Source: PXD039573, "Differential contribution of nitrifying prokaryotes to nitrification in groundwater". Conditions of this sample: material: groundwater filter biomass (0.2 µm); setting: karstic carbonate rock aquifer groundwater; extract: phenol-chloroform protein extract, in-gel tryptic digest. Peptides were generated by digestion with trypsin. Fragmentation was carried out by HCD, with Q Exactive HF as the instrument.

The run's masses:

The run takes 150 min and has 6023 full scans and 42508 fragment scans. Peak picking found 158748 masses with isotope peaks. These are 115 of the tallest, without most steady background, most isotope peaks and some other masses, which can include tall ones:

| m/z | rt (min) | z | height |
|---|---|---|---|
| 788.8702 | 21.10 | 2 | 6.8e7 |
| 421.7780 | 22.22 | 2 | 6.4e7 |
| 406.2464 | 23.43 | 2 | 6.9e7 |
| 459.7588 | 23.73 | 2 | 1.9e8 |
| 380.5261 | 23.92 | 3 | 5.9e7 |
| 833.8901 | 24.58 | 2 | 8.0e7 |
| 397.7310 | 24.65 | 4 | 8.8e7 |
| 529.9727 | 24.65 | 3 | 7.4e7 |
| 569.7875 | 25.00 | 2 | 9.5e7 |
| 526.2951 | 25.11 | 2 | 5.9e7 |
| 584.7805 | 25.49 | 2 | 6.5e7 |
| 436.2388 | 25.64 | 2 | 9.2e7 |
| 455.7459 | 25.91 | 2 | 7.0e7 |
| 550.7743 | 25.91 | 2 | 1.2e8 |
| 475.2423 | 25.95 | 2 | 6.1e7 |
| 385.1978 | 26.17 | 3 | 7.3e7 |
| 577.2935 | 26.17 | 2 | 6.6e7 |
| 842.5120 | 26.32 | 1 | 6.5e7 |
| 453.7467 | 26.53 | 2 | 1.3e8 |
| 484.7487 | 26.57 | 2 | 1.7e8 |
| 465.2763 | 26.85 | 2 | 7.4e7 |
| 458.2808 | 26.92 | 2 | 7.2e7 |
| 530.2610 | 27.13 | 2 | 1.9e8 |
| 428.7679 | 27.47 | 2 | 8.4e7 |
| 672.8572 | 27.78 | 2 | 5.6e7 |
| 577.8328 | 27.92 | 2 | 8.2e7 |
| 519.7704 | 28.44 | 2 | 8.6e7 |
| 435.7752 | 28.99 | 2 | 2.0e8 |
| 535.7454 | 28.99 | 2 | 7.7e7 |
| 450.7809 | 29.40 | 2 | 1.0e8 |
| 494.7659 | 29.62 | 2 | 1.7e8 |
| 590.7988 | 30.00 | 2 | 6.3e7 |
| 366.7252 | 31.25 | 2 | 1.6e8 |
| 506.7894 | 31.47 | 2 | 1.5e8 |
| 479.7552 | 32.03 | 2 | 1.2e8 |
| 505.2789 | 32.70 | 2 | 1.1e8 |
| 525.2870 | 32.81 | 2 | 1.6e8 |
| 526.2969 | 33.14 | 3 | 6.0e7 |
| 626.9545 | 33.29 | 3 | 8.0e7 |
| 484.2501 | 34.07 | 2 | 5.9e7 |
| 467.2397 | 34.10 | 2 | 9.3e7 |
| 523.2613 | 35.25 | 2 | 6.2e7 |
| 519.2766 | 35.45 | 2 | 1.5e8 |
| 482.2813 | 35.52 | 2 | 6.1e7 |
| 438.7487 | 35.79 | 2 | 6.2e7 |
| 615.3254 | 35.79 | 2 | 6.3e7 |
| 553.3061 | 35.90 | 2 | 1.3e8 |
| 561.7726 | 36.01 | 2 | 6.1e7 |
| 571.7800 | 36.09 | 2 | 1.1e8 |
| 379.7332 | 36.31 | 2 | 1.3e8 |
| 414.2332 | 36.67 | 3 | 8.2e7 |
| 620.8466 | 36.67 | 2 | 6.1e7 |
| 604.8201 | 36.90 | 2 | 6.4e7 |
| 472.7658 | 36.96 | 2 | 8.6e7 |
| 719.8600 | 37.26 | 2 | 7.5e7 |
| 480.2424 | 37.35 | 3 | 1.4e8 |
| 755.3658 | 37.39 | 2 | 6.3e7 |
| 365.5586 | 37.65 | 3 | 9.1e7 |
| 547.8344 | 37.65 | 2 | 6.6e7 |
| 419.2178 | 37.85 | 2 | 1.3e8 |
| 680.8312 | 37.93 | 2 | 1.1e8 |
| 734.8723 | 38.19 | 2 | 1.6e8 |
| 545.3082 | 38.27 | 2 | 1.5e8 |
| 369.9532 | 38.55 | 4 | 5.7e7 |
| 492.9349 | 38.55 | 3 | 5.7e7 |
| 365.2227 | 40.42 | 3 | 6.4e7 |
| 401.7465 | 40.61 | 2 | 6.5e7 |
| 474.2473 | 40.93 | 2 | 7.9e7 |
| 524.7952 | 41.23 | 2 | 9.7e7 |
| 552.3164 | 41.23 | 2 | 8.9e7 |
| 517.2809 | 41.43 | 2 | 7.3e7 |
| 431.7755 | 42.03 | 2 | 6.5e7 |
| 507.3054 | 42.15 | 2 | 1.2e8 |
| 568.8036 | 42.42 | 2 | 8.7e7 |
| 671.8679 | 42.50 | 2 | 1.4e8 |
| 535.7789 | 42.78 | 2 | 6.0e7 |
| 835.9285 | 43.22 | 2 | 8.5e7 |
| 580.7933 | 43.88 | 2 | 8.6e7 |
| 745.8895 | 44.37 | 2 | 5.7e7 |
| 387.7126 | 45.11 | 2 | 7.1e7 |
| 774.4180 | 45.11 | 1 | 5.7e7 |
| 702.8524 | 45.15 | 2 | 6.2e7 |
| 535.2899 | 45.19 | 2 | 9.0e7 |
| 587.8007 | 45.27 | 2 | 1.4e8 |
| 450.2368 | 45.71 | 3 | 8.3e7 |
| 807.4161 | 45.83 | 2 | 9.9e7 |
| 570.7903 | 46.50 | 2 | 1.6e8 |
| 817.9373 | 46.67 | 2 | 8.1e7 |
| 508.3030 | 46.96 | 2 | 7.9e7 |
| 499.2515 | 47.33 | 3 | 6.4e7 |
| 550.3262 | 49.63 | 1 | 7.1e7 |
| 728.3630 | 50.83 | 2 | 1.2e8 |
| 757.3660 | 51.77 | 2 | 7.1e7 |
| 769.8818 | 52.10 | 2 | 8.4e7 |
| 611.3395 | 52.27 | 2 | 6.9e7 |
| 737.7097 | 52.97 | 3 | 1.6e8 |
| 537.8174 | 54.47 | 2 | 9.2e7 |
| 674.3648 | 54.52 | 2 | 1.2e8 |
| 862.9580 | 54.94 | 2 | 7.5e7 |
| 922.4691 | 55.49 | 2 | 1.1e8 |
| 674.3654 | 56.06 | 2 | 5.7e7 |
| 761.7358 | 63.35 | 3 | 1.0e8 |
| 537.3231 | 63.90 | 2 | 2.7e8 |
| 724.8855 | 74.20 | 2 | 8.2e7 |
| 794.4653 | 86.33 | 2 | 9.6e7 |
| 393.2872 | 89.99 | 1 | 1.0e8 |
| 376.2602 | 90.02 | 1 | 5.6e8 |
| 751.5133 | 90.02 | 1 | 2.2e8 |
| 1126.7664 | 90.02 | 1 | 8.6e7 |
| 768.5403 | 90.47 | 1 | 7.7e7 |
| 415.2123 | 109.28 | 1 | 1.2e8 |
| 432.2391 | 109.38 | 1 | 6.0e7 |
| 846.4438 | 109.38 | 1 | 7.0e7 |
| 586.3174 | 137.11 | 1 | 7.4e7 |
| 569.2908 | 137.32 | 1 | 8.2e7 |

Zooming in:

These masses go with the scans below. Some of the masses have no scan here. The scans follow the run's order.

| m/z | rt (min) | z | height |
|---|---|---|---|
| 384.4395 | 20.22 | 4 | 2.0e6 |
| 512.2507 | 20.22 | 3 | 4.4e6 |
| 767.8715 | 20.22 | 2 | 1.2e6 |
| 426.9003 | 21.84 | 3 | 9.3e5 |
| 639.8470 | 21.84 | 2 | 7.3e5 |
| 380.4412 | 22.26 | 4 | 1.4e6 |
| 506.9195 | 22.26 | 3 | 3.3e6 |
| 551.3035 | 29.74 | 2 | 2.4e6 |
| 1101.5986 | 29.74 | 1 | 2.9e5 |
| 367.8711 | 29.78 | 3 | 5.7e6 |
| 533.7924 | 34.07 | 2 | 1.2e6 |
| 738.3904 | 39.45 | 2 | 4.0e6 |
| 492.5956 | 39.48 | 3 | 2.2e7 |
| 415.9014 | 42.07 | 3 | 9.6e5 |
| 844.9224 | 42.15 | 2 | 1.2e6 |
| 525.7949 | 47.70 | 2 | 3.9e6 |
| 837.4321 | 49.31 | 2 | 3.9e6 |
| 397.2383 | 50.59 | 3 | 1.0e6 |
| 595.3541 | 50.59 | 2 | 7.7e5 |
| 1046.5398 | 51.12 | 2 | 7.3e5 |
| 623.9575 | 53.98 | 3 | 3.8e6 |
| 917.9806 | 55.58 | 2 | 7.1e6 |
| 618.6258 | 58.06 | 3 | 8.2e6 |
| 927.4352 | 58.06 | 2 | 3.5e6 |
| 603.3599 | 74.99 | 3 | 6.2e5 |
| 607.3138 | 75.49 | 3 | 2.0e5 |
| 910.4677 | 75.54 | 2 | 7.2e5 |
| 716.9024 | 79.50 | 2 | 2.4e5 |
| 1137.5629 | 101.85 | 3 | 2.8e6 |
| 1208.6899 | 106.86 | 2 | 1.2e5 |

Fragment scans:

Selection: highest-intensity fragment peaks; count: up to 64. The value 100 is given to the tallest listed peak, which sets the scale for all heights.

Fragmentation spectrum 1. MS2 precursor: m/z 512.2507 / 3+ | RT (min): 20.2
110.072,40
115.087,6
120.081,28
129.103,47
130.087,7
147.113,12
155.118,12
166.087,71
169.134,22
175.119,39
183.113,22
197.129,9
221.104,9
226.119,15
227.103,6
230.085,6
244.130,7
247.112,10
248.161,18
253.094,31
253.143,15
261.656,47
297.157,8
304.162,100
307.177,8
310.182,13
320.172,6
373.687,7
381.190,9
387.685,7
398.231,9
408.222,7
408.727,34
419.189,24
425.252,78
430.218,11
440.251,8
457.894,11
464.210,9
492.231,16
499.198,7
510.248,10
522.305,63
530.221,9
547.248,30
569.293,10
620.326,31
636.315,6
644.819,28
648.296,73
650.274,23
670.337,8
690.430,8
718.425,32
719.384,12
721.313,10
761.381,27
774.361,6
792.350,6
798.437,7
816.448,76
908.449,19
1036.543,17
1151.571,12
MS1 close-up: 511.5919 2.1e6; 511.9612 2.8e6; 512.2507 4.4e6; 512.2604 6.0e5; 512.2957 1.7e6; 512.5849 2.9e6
Candidate: VM[+15.9949]HDKFLTQDER
Conf.: secure, 99%
Assigned peaks: y(2) 304.162 | y(5) 648.296 | Imm-H 110.072 | y(1) 175.119 | y(4) 547.248 | Imm-F 120.081 | y(10)^2 644.819 | y(6) 761.381 | y(3) 419.189 | b(2)-CH4SO 183.113 | y(7) 908.449 | y(8) 1036.543 | y(9) 1151.571 | y(10)^3 430.218 | b(2) 247.112 | y(6)^2 381.190 | y(4)-NH3 530.221 | b(4) 499.198 | b(6)^2 387.685 | b(3)-CH4SO 320.172 | b(6) 774.361

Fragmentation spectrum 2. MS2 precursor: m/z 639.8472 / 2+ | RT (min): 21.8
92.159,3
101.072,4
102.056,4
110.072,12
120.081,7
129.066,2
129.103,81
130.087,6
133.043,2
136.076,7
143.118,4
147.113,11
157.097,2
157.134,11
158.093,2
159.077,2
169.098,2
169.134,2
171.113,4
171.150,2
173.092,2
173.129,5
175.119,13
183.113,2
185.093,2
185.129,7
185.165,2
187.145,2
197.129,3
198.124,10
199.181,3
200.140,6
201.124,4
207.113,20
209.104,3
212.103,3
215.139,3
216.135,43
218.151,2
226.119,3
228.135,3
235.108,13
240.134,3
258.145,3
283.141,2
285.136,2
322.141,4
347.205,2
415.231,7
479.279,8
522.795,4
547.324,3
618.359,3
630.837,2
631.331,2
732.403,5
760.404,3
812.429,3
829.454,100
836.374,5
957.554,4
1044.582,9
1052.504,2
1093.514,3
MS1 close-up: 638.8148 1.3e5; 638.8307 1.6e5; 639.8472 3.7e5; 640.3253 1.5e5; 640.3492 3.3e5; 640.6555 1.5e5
Candidate: SFSKPNASIATR
Conf.: secure, 99%
Assigned peaks: y(8) 829.454 | internal SK 216.135 | a(2) 207.113 | b(2) 235.108 | y(1) 175.119 | internal IA-CO 157.134 | internal SK-H2O 198.124 | y(10) 1044.582 | y(9)^2 479.279 | Imm-F 120.081 | y(8)^2 415.231 | internal IA 185.129 | internal SI-CO 173.129 | y(7) 732.403 | b(3) 322.141 | y(9) 957.554 | y(10)^2 522.795 | internal SI 201.124 | y(6) 618.359 | y(8)-NH3 812.429 | y(5) 547.324 | internal PN 212.103 | internal PNA 283.141 | y(1)-NH3 158.093 | parent-H2O^2 630.837 | internal AT 173.092 | y(3) 347.205 | internal SI-H2O 183.113 | parent-NH3^2 631.331 | internal AS 159.077

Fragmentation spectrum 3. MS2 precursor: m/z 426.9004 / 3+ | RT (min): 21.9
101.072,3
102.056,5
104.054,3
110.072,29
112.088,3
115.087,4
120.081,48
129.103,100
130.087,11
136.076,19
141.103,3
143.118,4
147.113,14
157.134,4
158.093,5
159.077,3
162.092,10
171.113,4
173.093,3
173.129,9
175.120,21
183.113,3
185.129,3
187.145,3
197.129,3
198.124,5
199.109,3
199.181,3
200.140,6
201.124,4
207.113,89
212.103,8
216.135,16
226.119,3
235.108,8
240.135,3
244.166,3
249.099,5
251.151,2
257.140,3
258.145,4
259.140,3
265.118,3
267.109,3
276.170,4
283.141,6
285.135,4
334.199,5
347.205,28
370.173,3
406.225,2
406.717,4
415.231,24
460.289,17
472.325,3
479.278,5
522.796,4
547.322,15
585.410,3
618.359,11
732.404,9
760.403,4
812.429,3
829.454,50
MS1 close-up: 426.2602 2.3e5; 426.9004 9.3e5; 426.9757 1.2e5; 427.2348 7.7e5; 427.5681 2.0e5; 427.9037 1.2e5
The same neutral mass as scan 2, in a different charge state and at about the same time. The peaks in common include scan 2's y(3), y(5), y(6), y(7), y(8), y(8)^2, y(9)^2 and y(10)^2.
Candidate: SFSKPNASIATR
Conf.: secure, 99%
Assigned peaks: a(2) 207.113 | y(8) 829.454 | Imm-F 120.081 | y(3) 347.205 | y(8)^2 415.231 | y(1) 175.120 | y(4) 460.289 | internal SK 216.135 | y(5) 547.322 | y(6) 618.359 | y(7) 732.404 | internal SI-CO 173.129 | internal PN 212.103 | b(2) 235.108 | internal PNA 283.141 | internal SK-H2O 198.124 | y(1)-NH3 158.093 | y(9)^2 479.278 | y(2) 276.170 | internal IA-CO 157.134 | y(10)^2 522.796 | internal SI 201.124 | y(8)-NH3^2 406.717 | internal PNAS 370.173 | y(8)-NH3 812.429 | y(2)-NH3 259.140 | Imm-R-NH3 112.088 | internal SI-H2O 183.113 | internal AT 173.093 | internal AS 159.077 | internal IA 185.129 | y(8)-H2O^2 406.225

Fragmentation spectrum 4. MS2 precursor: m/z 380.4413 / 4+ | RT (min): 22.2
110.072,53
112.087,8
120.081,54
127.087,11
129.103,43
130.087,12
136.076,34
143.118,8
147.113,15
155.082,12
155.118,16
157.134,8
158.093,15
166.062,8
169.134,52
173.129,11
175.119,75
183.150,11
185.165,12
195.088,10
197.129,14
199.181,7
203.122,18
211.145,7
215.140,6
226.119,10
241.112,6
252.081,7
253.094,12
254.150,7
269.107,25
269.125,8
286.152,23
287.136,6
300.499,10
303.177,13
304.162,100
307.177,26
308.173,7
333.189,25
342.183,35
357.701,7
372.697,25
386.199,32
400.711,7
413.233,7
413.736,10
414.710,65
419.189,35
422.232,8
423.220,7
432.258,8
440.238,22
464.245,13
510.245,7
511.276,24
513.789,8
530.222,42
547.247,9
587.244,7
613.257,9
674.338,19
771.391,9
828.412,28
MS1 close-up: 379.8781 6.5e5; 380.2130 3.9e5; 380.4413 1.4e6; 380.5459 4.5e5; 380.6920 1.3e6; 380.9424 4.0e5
Relative to scan 1, the neutral mass is about 15.99 Da lighter. Shared peaks include that scan's y(1), y(2), y(3) and y(4).
Candidate: VMHDKFLTQDER
Conf.: probable, 90%
Assigned peaks: y(2) 304.162 | y(1) 175.119 | Imm-F 120.081 | Imm-H 110.072 | y(4)-NH3 530.222 | y(3) 419.189 | y(2)-H2O 286.152 | a(2) 203.122 | y(1)-NH3 158.093 | y(4) 547.247 | Imm-R-NH3 112.087 | y(2)-NH3 287.136

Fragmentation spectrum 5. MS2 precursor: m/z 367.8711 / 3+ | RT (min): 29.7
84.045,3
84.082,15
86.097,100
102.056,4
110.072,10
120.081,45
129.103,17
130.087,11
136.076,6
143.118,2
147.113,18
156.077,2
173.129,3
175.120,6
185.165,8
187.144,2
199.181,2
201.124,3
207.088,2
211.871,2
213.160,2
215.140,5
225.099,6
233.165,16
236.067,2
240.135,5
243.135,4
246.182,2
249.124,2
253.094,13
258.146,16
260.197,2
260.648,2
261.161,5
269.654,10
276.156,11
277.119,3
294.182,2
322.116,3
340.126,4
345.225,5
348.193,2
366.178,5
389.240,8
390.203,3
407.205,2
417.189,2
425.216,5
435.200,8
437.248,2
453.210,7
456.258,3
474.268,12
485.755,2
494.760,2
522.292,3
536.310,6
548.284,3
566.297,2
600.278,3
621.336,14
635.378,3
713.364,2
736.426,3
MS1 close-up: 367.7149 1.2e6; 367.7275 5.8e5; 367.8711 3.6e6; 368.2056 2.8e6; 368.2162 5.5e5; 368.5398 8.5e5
Candidate: LDHSIFIEK
Conf.: secure, 99%
Assigned peaks: Imm-L/I 86.097 | Imm-F 120.081 | y(1) 147.113 | y(1)-H2O 129.103 | internal IF-CO 233.165 | y(2)-H2O 258.146 | Imm-K-NH3 84.082 | internal DH 253.094 | y(1)-NH3 130.087 | y(2) 276.156 | Imm-H 110.072 | b(4)-H2O 435.200 | y(3) 389.240 | b(4) 453.210 | internal HS 225.099 | y(4) 536.310 | internal IE-CO 215.140 | internal IF 261.161 | b(3) 366.178 | a(4) 425.216 | Imm-E 102.056 | internal DHS 340.126 | internal IE 243.135 | b(5)-H2O 548.284 | internal DHS-H2O 322.116 | a(2) 201.124 | Imm-E-H2O 84.045 | internal FIE 390.203 | y(6) 736.426 | b(6) 713.364 | internal SIF 348.193 | internal HS-H2O 207.088 | y(8)^2 494.760 | b(5) 566.297 | y(8)-H2O^2 485.755 | y(7)^2 437.248

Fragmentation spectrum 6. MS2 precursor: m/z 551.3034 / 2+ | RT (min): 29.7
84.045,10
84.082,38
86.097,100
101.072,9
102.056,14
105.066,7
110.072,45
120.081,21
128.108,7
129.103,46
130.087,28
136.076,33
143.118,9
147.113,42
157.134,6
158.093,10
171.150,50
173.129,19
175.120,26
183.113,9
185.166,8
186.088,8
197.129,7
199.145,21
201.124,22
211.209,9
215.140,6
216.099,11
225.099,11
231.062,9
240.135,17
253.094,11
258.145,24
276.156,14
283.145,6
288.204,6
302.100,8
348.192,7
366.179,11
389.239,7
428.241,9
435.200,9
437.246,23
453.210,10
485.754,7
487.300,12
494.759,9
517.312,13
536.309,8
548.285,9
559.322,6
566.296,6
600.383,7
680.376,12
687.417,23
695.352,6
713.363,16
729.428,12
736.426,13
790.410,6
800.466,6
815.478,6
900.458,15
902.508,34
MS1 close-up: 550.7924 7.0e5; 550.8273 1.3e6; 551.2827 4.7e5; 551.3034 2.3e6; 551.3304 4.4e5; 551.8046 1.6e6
Same neutral mass as scan 5, at another charge and at about the same time. Shared peaks include scan 5's b(6), y(1), y(2), y(3), y(4), y(6), y(7)^2 and y(8)^2.
Candidate: LDHSIFIEK
Conf.: secure, 99%
Assigned peaks: Imm-L/I 86.097 | y(1)-H2O 129.103 | Imm-H 110.072 | y(1) 147.113 | Imm-K-NH3 84.082 | y(1)-NH3 130.087 | y(2)-H2O 258.145 | y(7)^2 437.246 | a(2) 201.124 | Imm-F 120.081 | b(6) 713.363 | Imm-E 102.056 | y(2) 276.156 | y(6) 736.426 | b(3) 366.179 | internal HS 225.099 | internal DH 253.094 | Imm-E-H2O 84.045 | b(4) 453.210 | y(7)-H2O^2 428.241 | b(4)-H2O 435.200 | b(5)-H2O 548.285 | y(8)^2 494.759 | y(4) 536.309 | internal SIF 348.192 | y(3) 389.239 | y(8)-H2O^2 485.754 | b(6)-H2O 695.352 | b(5) 566.296

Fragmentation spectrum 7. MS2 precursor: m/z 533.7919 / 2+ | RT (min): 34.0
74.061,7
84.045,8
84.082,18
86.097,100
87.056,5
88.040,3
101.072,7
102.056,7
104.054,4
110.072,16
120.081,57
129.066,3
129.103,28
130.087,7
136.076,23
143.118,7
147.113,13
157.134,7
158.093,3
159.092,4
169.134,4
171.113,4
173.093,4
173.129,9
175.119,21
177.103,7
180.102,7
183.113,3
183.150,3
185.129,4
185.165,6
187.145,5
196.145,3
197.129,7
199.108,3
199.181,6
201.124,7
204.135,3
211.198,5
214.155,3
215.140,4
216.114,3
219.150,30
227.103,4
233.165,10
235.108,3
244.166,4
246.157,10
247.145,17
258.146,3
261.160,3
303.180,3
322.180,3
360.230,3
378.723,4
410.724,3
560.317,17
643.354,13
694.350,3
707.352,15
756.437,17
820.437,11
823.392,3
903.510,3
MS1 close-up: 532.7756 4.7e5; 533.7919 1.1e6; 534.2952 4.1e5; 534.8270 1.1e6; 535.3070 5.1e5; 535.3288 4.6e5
Candidate: VFLM[+15.9949]GNLTR
Conf.: probable, 95%
Assigned peaks: Imm-L/I 86.097 | Imm-F 120.081 | a(2) 219.150 | y(1) 175.119 | y(5) 560.317 | y(7)-CH4SO 756.437 | b(2) 247.145 | y(6) 707.352 | y(6)-CH4SO 643.354 | y(7) 820.437 | internal FL-CO 233.165 | Imm-T 74.061 | internal LT-H2O 197.129 | Imm-N 87.056 | internal LT-CO 187.145 | y(7)-CH4SO^2 378.723 | internal LT 215.140 | Imm-M 104.054 | internal FL 261.160 | b(3) 360.230 | y(1)-NH3 158.093 | y(7)^2 410.724 | y(8)-CH4SO 903.510

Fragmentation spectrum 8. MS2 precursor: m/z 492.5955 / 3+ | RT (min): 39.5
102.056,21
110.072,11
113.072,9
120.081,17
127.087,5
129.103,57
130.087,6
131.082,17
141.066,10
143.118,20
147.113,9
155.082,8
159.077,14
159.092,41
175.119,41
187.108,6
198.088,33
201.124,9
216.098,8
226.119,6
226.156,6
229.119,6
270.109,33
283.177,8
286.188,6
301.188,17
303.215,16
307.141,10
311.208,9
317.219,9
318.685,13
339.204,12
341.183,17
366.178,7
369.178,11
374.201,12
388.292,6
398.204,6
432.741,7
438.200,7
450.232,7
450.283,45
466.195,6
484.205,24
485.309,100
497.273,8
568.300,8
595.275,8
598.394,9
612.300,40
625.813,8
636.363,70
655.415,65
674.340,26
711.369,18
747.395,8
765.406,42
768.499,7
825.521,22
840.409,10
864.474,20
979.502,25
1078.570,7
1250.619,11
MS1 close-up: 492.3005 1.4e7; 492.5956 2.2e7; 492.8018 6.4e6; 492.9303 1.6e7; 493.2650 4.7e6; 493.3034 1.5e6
Candidate: KPGDVDVEWFKR
Conf.: secure, 99%
Assigned peaks: y(4) 636.363 | y(3) 450.283 | y(5) 765.406 | Imm-W 159.092 | y(1) 175.119 | b(6) 612.300 | internal PGD 270.109 | y(11)^2 674.340 | y(7) 979.502 | internal PGDVD 484.205 | Imm-E 102.056 | y(6) 864.474 | b(7) 711.369 | Imm-F 120.081 | y(2) 303.215 | y(4)^2 318.685 | y(5)-H2O^2 374.201 | y(10) 1250.619 | internal PGDV 369.178 | b(8) 840.409 | internal VE-CO 201.124 | b(3) 283.177 | b(6)-NH3 595.275 | b(5) 497.273 | y(5)-H2O 747.395 | y(10)^2 625.813 | internal PG 155.082 | y(6)^2 432.741 | y(8) 1078.570 | b(4) 398.204 | b(2) 226.156 | internal VE 229.119 | y(2)-NH3 286.188 | internal PG-CO 127.087

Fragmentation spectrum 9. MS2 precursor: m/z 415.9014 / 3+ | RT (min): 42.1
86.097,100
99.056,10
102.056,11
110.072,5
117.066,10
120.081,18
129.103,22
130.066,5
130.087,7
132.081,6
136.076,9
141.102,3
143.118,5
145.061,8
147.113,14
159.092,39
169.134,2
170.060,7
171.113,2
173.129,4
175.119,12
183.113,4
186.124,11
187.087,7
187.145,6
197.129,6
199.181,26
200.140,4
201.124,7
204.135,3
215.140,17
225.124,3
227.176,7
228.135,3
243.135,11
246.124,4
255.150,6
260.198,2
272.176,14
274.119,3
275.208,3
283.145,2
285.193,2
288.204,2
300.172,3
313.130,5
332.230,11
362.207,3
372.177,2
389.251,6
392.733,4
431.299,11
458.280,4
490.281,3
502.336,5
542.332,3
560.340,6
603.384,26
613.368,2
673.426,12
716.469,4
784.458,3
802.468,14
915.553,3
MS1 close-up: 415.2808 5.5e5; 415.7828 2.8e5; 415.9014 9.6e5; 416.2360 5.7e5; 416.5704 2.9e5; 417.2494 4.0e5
Candidate: GSWIELEVGKK
Conf.: secure, 99%
Assigned peaks: Imm-L/I 86.097 | Imm-W 159.092 | y(1)-H2O 129.103 | internal IE-CO 215.140 | y(7) 802.468 | internal WI-CO 272.176 | y(1) 147.113 | y(6) 673.426 | y(4) 431.299 | y(3) 332.230 | internal GK 186.124 | internal IE 243.135 | Imm-E 102.056 | a(2) 117.066 | b(2) 145.061 | y(1)-NH3 130.087 | y(5) 560.340 | b(3)-H2O 313.130 | internal SW-CO 246.124 | y(7)-H2O^2 392.733 | y(8)^2 458.280 | y(5)-H2O 542.332 | internal WI 300.172 | y(8) 915.553 | internal SW 274.119 | y(7)-H2O 784.458 | y(2) 275.208 | internal IE-H2O 225.124 | internal VGK 285.193 | internal ELE 372.177

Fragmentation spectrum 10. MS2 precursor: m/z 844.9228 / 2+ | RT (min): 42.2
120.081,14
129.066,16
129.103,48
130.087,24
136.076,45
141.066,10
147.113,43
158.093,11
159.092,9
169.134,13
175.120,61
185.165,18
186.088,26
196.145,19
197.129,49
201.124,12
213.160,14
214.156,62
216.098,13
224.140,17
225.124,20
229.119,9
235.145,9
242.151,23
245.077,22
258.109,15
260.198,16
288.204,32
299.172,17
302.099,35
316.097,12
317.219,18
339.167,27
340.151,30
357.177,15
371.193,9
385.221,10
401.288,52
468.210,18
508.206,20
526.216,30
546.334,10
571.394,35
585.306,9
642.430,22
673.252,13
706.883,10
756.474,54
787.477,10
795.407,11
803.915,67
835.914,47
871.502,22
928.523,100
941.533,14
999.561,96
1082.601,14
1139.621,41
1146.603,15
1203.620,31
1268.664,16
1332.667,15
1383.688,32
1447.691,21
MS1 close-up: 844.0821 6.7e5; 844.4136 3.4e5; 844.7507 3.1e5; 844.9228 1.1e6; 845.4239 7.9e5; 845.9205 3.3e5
Candidate: QLDEGM[+15.9949]AGDNAGILLR
Conf.: secure, 99%
Assigned peaks: y(9) 928.523 | y(10) 999.561 | a(2) 214.156 | y(1) 175.120 | y(7) 756.474 | y(3) 401.288 | parent-H2O^2 835.914 | y(12)-CH4SO 1139.621 | y(5) 571.394 | internal DEG 302.099 | y(14)-CH4SO 1383.688 | y(2) 288.204 | y(12) 1203.620 | b(5)-NH3 526.216 | b(3)-NH3 340.151 | b(3)-H2O 339.167 | internal NA 186.088 | b(2) 242.151 | y(6) 642.430 | y(8) 871.502 | internal DE 245.077 | y(14) 1447.691 | b(2)-NH3 225.124 | b(4)-H2O 468.210 | b(2)-H2O 224.140 | internal AG 129.066 | y(13)-CH4SO 1268.664 | y(11) 1146.603 | y(13) 1332.667 | b(3) 357.177 | y(11)-CH4SO 1082.601 | b(6)-NH3 673.252 | internal LD-CO 201.124 | y(1)-NH3 158.093 | internal LD 229.119

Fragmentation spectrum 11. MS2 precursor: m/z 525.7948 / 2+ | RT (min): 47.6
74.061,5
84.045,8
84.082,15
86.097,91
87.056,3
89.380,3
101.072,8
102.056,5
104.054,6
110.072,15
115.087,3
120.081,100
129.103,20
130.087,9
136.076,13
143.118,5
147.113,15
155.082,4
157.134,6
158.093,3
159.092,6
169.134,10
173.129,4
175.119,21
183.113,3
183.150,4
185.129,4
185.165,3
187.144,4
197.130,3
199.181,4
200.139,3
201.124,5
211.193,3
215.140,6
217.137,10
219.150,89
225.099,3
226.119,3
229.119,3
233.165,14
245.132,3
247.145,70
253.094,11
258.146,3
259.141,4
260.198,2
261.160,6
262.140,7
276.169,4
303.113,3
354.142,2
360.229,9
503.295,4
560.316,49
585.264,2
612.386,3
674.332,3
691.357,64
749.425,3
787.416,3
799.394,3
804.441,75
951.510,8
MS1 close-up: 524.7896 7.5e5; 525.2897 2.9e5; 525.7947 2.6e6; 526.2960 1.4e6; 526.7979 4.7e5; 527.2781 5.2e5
Relative to scan 7, the neutral mass is about 15.99 Da lighter. Recurring here: that scan's b(2), b(3), y(1) and y(5). Shifted by that mass: scan 7's y(6) to 691.357, y(7) to 804.441.
Candidate: VFLMGNLTR
Conf.: secure, 99%
Assigned peaks: Imm-F 120.081 | Imm-L/I 86.097 | a(2) 219.150 | y(7) 804.441 | b(2) 247.145 | y(6) 691.357 | y(5) 560.316 | y(1) 175.119 | internal FL-CO 233.165 | internal LM-CO 217.137 | b(3) 360.229 | y(8) 951.510 | internal FL 261.160 | Imm-M 104.054 | internal LT 215.140 | Imm-T 74.061 | internal LT-CO 187.144 | y(4) 503.295 | y(2)-NH3 259.141 | y(2) 276.169 | y(1)-NH3 158.093 | internal MGN 303.113 | internal LM 245.132 | internal LT-H2O 197.130 | y(7)-NH3 787.416 | Imm-N 87.056 | y(6)-NH3 674.332

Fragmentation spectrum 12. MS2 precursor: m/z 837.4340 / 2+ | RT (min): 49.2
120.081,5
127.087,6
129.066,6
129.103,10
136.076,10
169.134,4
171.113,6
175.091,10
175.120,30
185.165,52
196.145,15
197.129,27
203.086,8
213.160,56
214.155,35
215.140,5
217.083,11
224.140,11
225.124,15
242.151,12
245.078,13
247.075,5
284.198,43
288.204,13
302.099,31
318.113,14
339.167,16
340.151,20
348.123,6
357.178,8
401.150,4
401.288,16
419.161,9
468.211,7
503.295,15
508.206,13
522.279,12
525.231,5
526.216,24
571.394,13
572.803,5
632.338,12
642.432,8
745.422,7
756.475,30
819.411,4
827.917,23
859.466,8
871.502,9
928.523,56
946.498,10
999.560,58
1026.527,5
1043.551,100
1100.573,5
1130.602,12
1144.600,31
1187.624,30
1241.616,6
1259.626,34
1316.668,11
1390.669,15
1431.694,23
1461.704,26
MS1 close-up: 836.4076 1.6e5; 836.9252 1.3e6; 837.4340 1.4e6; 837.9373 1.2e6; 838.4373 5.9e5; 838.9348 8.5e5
Candidate: QLDEGMAGDNAGILLR as its M+1 isotope
Conf.: probable, 90%
Assigned peaks: y(10) 999.560 | y(9) 928.523 | internal GIL 284.198 | a(2) 214.155 | internal DEG 302.099 | y(1) 175.120 | y(7) 756.475 | y(12) 1187.624 | b(5)-NH3 526.216 | y(14) 1431.694 | parent-H2O^2 827.917 | b(3)-NH3 340.151 | y(3) 401.288 | b(3)-H2O 339.167 | b(2)-NH3 225.124 | internal EGM 318.113 | y(5) 571.394 | internal DE 245.078 | y(2) 288.204 | y(11) 1130.602 | b(2) 242.151 | b(2)-H2O 224.140 | y(13) 1316.668 | internal DE-CO 217.083 | internal MA-CO 175.091 | y(8) 871.502 | internal MA 203.086 | b(3) 357.178 | y(6) 642.432 | b(4)-H2O 468.211 | internal AG 129.066 | internal GI 171.113 | b(5)-H2O 525.231

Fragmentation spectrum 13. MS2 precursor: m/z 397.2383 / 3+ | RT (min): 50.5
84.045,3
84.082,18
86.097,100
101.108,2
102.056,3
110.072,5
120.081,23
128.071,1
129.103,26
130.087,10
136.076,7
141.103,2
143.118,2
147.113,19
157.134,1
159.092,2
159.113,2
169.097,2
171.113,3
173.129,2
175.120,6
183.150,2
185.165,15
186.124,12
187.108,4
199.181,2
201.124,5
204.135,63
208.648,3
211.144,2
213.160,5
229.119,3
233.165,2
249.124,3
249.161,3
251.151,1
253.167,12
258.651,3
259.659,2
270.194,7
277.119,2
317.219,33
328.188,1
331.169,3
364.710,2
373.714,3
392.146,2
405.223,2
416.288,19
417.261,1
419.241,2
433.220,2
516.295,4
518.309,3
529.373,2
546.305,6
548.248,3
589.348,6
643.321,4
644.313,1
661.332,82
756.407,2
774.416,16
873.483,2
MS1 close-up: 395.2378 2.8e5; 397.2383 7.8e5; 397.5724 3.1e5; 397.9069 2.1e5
Candidate: IRFEDIVIGK
Conf.: secure, 99%
Assigned peaks: Imm-L/I 86.097 | b(5) 661.332 | y(2) 204.135 | y(3) 317.219 | y(1)-H2O 129.103 | Imm-F 120.081 | y(4) 416.288 | y(1) 147.113 | Imm-K-NH3 84.082 | b(6) 774.416 | internal IV-CO 185.165 | b(2)-NH3 253.167 | y(2)-H2O 186.124 | y(1)-NH3 130.087 | b(2) 270.194 | b(4) 546.305 | internal IV 213.160 | internal DI-CO 201.124 | b(5)-H2O 643.321 | y(2)-NH3 187.108 | a(4) 518.309 | Imm-E-H2O 84.045 | Imm-E 102.056 | internal RFED 548.248 | b(5)^2 331.169 | internal DI 229.119 | internal FE-CO 249.124 | internal IG 171.113 | y(4)^2 208.648 | internal FED 392.146 | internal IG-CO 143.118 | b(7) 873.483 | Imm-K 101.108 | y(5) 529.373 | internal RFE 433.220 | b(6)-H2O 756.407 | y(3)^2 159.113 | internal FE 277.119 | b(3) 417.261 | internal DIV 328.188

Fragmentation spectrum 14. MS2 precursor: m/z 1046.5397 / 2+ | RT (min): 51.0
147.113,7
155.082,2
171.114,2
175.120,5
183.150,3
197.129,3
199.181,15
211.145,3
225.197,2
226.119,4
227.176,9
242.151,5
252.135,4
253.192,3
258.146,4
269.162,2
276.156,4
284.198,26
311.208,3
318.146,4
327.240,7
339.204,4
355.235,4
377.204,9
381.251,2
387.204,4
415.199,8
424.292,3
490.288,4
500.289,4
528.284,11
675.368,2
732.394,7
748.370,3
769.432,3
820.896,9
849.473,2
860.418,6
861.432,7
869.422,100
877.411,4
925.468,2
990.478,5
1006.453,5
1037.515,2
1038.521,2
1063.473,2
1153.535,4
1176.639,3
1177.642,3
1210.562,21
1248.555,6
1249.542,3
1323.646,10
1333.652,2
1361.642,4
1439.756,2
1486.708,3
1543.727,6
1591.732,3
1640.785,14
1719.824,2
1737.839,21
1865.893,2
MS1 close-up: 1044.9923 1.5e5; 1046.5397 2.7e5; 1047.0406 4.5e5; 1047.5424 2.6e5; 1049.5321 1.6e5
Candidate: LIGAPPGYIGYEEGGQLTEK
Conf.: secure, 99%
Assigned peaks: y(16)^2 869.422 | b(3) 284.198 | y(16) 1737.839 | y(11) 1210.562 | a(2) 199.181 | y(15) 1640.785 | internal PPGYI 528.284 | y(12) 1323.646 | b(2) 227.176 | y(3) 377.204 | y(15)^2 820.896 | internal PPGY 415.199 | a(4) 327.240 | y(1) 147.113 | y(7) 732.394 | y(8) 861.432 | y(14) 1543.727 | y(16)-H2O^2 860.418 | y(9) 990.478 | internal QL 242.151 | y(2)-H2O 258.146 | internal PGY 318.146 | b(4) 355.235 | internal IGAP 339.204 | y(10) 1153.535 | y(4) 490.288 | y(2) 276.156 | internal GAP 226.119 | internal PPG 252.135 | b(8) 769.432 | y(13) 1486.708 | y(6) 675.368 | internal IG 171.114 | y(16)-H2O 1719.824 | internal PG 155.082 | y(18) 1865.893

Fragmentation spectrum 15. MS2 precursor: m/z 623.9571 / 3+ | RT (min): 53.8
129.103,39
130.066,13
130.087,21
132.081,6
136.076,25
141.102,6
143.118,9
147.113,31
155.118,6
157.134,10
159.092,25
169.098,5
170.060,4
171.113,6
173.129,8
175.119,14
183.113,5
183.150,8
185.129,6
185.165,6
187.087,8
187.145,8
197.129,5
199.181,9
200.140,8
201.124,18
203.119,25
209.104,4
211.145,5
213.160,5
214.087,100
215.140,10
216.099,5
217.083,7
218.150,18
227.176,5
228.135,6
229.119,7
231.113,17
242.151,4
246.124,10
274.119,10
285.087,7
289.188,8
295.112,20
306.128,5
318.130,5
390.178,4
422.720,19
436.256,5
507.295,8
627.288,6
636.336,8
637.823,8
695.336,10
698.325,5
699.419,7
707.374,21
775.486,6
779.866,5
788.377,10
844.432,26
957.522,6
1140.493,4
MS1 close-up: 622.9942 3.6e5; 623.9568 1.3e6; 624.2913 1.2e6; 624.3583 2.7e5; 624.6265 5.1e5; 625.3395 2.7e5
Candidate: FM[+15.9949]WDTDTIHAEAFAAK
Conf.: favoured, 75%
Assigned peaks: y(1)-H2O 129.103 | y(1) 147.113 | y(8) 844.432 | Imm-W 159.092 | y(1)-NH3 130.087 | y(7) 707.374 | b(2) 295.112 | y(8)^2 422.720 | y(2) 218.150 | y(2)-NH3 201.124 | b(2)-CH4SO 231.113 | y(14)^2 788.377 | y(13)^2 695.336 | y(12)^2 637.823 | y(6) 636.336 | y(5) 507.295 | y(2)-H2O 200.140 | y(3) 289.188 | y(9) 957.522 | y(14)-NH3^2 779.866 | y(4) 436.256 | internal TDT 318.130

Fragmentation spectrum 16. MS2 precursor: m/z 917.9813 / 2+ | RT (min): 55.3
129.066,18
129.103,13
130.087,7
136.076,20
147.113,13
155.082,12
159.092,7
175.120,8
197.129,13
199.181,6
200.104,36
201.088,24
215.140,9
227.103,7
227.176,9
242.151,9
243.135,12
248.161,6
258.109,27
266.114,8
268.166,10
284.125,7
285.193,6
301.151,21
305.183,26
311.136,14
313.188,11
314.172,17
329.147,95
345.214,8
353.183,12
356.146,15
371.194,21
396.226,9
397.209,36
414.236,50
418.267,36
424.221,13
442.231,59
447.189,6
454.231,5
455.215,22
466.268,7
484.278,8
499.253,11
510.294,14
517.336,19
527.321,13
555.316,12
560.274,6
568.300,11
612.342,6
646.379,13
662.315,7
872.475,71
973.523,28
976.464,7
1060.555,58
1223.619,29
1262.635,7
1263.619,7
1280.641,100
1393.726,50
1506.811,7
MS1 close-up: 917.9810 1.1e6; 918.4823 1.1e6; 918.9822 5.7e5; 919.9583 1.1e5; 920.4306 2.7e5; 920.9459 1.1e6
Candidate: AGAEILGYSTPEEVIGTK
Conf.: secure, 99%
Assigned peaks: y(12) 1280.641 | b(4) 329.147 | y(8) 872.475 | b(5) 442.231 | y(10) 1060.555 | a(5) 414.236 | y(13) 1393.726 | b(3) 200.104 | y(4) 418.267 | y(11) 1223.619 | y(9) 973.523 | internal GAE 258.109 | y(3) 305.183 | internal AE 201.088 | internal PEEV 455.215 | internal GAEI 371.194 | a(4) 301.151 | Imm-Y 136.076 | y(5) 517.336 | b(2) 129.066 | internal AEI 314.172 | internal PEE 356.146 | b(4)-H2O 311.136 | y(1) 147.113 | a(6) 527.321 | y(1)-H2O 129.103 | y(6) 646.379 | b(5)-H2O 424.221 | internal EI 243.135 | b(6) 555.316 | internal PEEVI 568.300 | internal EI-CO 215.140 | internal IL 227.176 | y(12)-H2O 1262.635 | y(14) 1506.811 | internal PE 227.103 | y(1)-NH3 130.087 | y(12)-NH3 1263.619 | internal IL-CO 199.181 | y(2) 248.161 | b(7) 612.342

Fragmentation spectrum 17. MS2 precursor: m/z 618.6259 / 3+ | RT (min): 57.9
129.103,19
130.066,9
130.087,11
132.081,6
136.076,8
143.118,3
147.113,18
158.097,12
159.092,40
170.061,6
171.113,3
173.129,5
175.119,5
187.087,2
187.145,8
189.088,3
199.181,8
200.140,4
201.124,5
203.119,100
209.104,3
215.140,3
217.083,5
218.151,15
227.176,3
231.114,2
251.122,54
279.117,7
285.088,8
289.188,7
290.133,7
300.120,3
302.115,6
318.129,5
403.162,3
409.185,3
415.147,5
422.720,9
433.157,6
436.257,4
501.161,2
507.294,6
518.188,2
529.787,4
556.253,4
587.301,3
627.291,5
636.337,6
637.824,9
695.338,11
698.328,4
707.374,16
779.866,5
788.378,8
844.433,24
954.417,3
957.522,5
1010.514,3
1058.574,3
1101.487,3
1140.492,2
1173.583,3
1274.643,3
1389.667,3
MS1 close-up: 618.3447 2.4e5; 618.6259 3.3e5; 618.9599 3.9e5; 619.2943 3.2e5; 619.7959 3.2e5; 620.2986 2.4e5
Candidate: FMWDTDTIHAEAFAAK
Conf.: favoured, 75%
Assigned peaks: a(2) 251.122 | Imm-W 159.092 | y(8) 844.433 | y(1)-H2O 129.103 | y(1) 147.113 | y(7) 707.374 | y(2) 218.151 | y(13)^2 695.338 | y(1)-NH3 130.087 | y(8)^2 422.720 | y(12)^2 637.824 | internal TI-CO 187.145 | y(14)^2 788.378 | y(3) 289.188 | internal MW-CO 290.133 | b(2) 279.117 | internal WD 302.115 | y(6) 636.337 | y(5) 507.294 | internal MWD 433.157 | y(9) 957.522 | internal DT 217.083 | y(2)-NH3 201.124 | internal MW 318.129 | y(14)-NH3^2 779.866 | y(4) 436.257 | y(2)-H2O 200.140 | y(10)^2 529.787 | y(10) 1058.574 | internal TI 215.140 | y(11)^2 587.301 | y(12) 1274.643 | y(13) 1389.667 | internal HA 209.104 | y(11) 1173.583 | internal HAEA 409.185 | internal DT-CO 189.088 | internal WDT 403.162 | internal WDTD 518.188

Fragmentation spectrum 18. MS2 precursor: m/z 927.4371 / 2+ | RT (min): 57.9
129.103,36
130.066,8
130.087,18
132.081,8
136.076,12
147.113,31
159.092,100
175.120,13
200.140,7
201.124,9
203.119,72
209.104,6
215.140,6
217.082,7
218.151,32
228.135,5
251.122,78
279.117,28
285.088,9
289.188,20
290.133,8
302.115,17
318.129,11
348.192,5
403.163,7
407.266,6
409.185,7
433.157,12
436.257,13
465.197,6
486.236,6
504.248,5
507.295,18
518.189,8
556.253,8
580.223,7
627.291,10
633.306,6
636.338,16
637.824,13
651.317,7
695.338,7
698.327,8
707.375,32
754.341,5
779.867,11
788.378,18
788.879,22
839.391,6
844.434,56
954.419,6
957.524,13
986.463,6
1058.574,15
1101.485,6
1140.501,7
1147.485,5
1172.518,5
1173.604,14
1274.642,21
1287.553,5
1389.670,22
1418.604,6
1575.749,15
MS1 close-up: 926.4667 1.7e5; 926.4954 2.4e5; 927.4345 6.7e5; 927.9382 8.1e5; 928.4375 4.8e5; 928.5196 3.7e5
Candidate: FMWDTDTIHAEAFAAK
Conf.: favoured, 75%
Assigned peaks: Imm-W 159.092 | a(2) 251.122 | y(8) 844.434 | y(1)-H2O 129.103 | y(7) 707.375 | y(2) 218.151 | y(1) 147.113 | b(2) 279.117 | y(13) 1389.670 | y(14)^2 isotope 788.879 | y(12) 1274.642 | y(3) 289.188 | y(1)-NH3 130.087 | y(5) 507.295 | y(14)^2 788.378 | internal WD 302.115 | y(6) 636.338 | y(10) 1058.574 | y(14) 1575.749 | y(11) 1173.604 | y(9) 957.524 | y(4) 436.257 | y(12)^2 637.824 | internal MWD 433.157 | internal MW 318.129 | y(14)-NH3^2 779.867 | y(2)-NH3 201.124 | internal MW-CO 290.133 | internal WDTD 518.189 | y(13)^2 695.338 | y(2)-H2O 200.140 | internal WDT 403.163 | b(4) 580.223 | internal HAEA 409.185 | internal DT 217.082 | internal HA 209.104 | b(12) 1418.604 | b(3) 465.197 | internal TI 215.140 | b(9) 1147.485

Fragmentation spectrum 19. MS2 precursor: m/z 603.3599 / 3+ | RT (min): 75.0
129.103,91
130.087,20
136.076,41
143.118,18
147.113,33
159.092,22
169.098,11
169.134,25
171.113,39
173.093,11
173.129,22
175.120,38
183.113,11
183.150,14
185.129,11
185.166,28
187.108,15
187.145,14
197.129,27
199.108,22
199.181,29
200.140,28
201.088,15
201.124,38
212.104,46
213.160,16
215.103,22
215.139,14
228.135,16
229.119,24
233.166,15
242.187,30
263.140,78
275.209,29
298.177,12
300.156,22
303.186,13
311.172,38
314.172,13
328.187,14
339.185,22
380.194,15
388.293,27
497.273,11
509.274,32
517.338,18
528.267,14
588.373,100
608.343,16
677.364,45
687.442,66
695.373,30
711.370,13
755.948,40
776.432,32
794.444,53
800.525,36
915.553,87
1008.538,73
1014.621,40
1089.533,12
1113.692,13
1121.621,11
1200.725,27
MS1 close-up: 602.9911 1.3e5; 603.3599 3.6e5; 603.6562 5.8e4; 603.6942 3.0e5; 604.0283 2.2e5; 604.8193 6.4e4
Candidate: unidentified

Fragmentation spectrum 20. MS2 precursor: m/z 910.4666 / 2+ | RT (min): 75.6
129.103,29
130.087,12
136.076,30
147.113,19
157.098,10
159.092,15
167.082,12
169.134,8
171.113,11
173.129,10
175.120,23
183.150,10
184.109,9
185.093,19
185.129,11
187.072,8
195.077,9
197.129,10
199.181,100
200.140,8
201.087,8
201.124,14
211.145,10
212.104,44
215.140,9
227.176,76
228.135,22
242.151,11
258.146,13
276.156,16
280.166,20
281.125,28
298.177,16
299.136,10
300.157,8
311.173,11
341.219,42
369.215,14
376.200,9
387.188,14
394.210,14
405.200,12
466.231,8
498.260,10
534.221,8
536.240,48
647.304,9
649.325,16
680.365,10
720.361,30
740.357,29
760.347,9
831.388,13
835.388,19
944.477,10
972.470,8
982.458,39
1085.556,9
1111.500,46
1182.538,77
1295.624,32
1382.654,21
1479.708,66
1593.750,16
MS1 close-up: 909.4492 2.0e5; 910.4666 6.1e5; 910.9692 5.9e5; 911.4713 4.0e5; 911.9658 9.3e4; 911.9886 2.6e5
Candidate: IINPSLAEFDAIMEEK
Conf.: secure, 99%
Assigned peaks: a(2) 199.181 | y(10) 1182.538 | b(2) 227.176 | y(13) 1479.708 | y(4) 536.240 | y(9) 1111.500 | internal NP 212.104 | b(3) 341.219 | y(8) 982.458 | y(11) 1295.624 | y(6) 720.361 | y(1)-H2O 129.103 | y(13)^2 740.357 | internal NPS-H2O 281.125 | internal IN 228.135 | y(12) 1382.654 | internal PSL-H2O 280.166 | y(1) 147.113 | y(7) 835.388 | internal PS 185.093 | y(14) 1593.750 | y(5) 649.325 | internal PSL 298.177 | y(2) 276.156 | y(3)-H2O 387.188 | internal PSLA 369.215 | internal SL 201.124 | y(2)-H2O 258.146 | internal PS-H2O 167.082 | y(3) 405.200 | y(1)-NH3 130.087 | internal LA 185.129 | internal PS-CO 157.098 | internal SL-CO 173.129 | internal PSLAE 498.260 | internal NPS 299.136 | internal NP-CO 184.109 | internal DAI 300.157 | internal IN-CO 200.140 | internal DA 187.072 | internal AE 201.087

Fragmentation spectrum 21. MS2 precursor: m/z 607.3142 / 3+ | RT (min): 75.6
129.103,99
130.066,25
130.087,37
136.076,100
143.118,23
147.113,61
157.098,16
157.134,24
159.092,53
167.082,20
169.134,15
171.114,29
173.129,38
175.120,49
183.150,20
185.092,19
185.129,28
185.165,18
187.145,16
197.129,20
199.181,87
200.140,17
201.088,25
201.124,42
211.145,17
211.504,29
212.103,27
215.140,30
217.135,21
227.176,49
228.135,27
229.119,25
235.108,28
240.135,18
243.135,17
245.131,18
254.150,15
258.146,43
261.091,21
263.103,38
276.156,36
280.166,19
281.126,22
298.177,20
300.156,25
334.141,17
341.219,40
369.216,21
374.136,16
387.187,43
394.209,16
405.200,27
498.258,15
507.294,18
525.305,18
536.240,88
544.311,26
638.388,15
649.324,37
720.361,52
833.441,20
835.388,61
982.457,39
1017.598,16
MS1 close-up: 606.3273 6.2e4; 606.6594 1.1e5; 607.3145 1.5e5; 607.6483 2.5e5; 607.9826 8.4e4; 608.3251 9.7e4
Same neutral mass as scan 20, in a different charge state and at about the same time. Recurring here: that scan's y(1), y(2), y(3), y(4), y(5), y(6), y(7) and y(8).
Candidate: IINPSLAEFDAIMEEK
Conf.: secure, 99%
Assigned peaks: y(1)-H2O 129.103 | y(4) 536.240 | a(2) 199.181 | y(7) 835.388 | y(1) 147.113 | y(6) 720.361 | b(2) 227.176 | y(2)-H2O 258.146 | y(3)-H2O 387.187 | b(3) 341.219 | y(8) 982.457 | y(1)-NH3 130.087 | y(5) 649.324 | y(2) 276.156 | y(3) 405.200 | internal DAI 300.156 | internal PSLA 369.216 | internal PSL 298.177 | internal PSL-H2O 280.166 | b(5)-H2O 507.294 | b(5) 525.305 | internal FDA 334.141 | b(6) 638.388 | internal PSLAE 498.258

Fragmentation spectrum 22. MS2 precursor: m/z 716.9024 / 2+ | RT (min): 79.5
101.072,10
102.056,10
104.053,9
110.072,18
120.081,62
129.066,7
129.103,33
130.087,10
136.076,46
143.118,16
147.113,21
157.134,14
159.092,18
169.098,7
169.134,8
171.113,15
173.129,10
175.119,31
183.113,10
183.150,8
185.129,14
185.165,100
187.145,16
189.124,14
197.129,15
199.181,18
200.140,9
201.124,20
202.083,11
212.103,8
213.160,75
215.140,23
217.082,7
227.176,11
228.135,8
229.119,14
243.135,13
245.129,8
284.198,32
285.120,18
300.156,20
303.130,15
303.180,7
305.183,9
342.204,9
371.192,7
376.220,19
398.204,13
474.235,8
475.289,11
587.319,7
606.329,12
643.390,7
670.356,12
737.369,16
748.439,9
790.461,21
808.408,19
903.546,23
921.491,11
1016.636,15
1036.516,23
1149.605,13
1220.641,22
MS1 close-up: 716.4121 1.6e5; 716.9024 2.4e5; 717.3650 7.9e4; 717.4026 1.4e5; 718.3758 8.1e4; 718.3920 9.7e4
Candidate: IVALDLAMMVAGTK
Conf.: secure, 99%
Assigned peaks: a(2) 185.165 | b(2) 213.160 | y(1)-H2O 129.103 | b(3) 284.198 | y(10) 1036.516 | y(12) 1220.641 | y(1) 147.113 | internal ALD 300.156 | y(8) 808.408 | y(4) 376.220 | y(7) 737.369 | y(11) 1149.605 | y(6) 606.329 | y(9) 921.491 | y(5) 475.289 | y(1)-NH3 130.087 | internal LDL 342.204 | Imm-M 104.053 | y(3) 305.183 | internal VAG 228.135

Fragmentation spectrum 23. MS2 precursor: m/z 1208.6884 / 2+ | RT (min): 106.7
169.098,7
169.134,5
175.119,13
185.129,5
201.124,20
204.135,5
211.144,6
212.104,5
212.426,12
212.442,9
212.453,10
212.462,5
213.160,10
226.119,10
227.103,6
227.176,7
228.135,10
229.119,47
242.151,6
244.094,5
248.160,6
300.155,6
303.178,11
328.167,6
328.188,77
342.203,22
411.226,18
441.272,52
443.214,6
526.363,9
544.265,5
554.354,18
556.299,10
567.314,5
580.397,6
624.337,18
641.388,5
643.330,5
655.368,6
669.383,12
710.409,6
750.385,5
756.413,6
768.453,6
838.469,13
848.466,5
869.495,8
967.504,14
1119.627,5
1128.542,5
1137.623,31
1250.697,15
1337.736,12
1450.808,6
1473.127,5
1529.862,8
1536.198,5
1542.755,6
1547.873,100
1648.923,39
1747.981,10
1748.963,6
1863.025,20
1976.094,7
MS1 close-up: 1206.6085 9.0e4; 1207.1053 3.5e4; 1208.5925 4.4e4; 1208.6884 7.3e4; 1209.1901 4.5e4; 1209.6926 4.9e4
Candidate: unknown

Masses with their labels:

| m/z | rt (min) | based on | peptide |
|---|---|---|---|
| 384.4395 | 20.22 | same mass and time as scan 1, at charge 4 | VM[+15.9949]HDKFLTQDER |
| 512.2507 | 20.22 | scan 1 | VM[+15.9949]HDKFLTQDER |
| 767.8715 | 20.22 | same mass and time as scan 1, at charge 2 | VM[+15.9949]HDKFLTQDER |
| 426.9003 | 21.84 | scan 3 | SFSKPNASIATR |
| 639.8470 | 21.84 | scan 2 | SFSKPNASIATR |
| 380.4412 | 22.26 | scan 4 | VMHDKFLTQDER |
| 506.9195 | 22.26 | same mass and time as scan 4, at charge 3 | VMHDKFLTQDER |
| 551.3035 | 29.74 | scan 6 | LDHSIFIEK |
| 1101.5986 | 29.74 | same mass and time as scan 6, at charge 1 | LDHSIFIEK |
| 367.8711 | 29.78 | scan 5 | LDHSIFIEK |
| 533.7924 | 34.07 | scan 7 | VFLM[+15.9949]GNLTR |
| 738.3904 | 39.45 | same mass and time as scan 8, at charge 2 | KPGDVDVEWFKR |
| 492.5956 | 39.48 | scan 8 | KPGDVDVEWFKR |
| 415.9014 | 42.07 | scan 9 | GSWIELEVGKK |
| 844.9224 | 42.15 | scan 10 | QLDEGM[+15.9949]AGDNAGILLR |
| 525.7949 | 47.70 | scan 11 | VFLMGNLTR |
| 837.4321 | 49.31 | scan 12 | QLDEGMAGDNAGILLR as its M+1 isotope |
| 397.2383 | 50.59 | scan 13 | IRFEDIVIGK |
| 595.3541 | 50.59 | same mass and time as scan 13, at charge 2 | IRFEDIVIGK |
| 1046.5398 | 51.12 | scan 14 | LIGAPPGYIGYEEGGQLTEK |
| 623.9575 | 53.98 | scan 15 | FM[+15.9949]WDTDTIHAEAFAAK (uncertain) |
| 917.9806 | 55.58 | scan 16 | AGAEILGYSTPEEVIGTK |
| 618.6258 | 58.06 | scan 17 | FMWDTDTIHAEAFAAK (uncertain) |
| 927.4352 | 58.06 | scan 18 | FMWDTDTIHAEAFAAK (uncertain) |
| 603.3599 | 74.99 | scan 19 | no label |
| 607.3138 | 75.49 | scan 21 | IINPSLAEFDAIMEEK |
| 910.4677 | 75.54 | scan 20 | IINPSLAEFDAIMEEK |
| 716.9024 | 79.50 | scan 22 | IVALDLAMMVAGTK |
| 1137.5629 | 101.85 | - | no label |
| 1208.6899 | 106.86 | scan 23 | no label |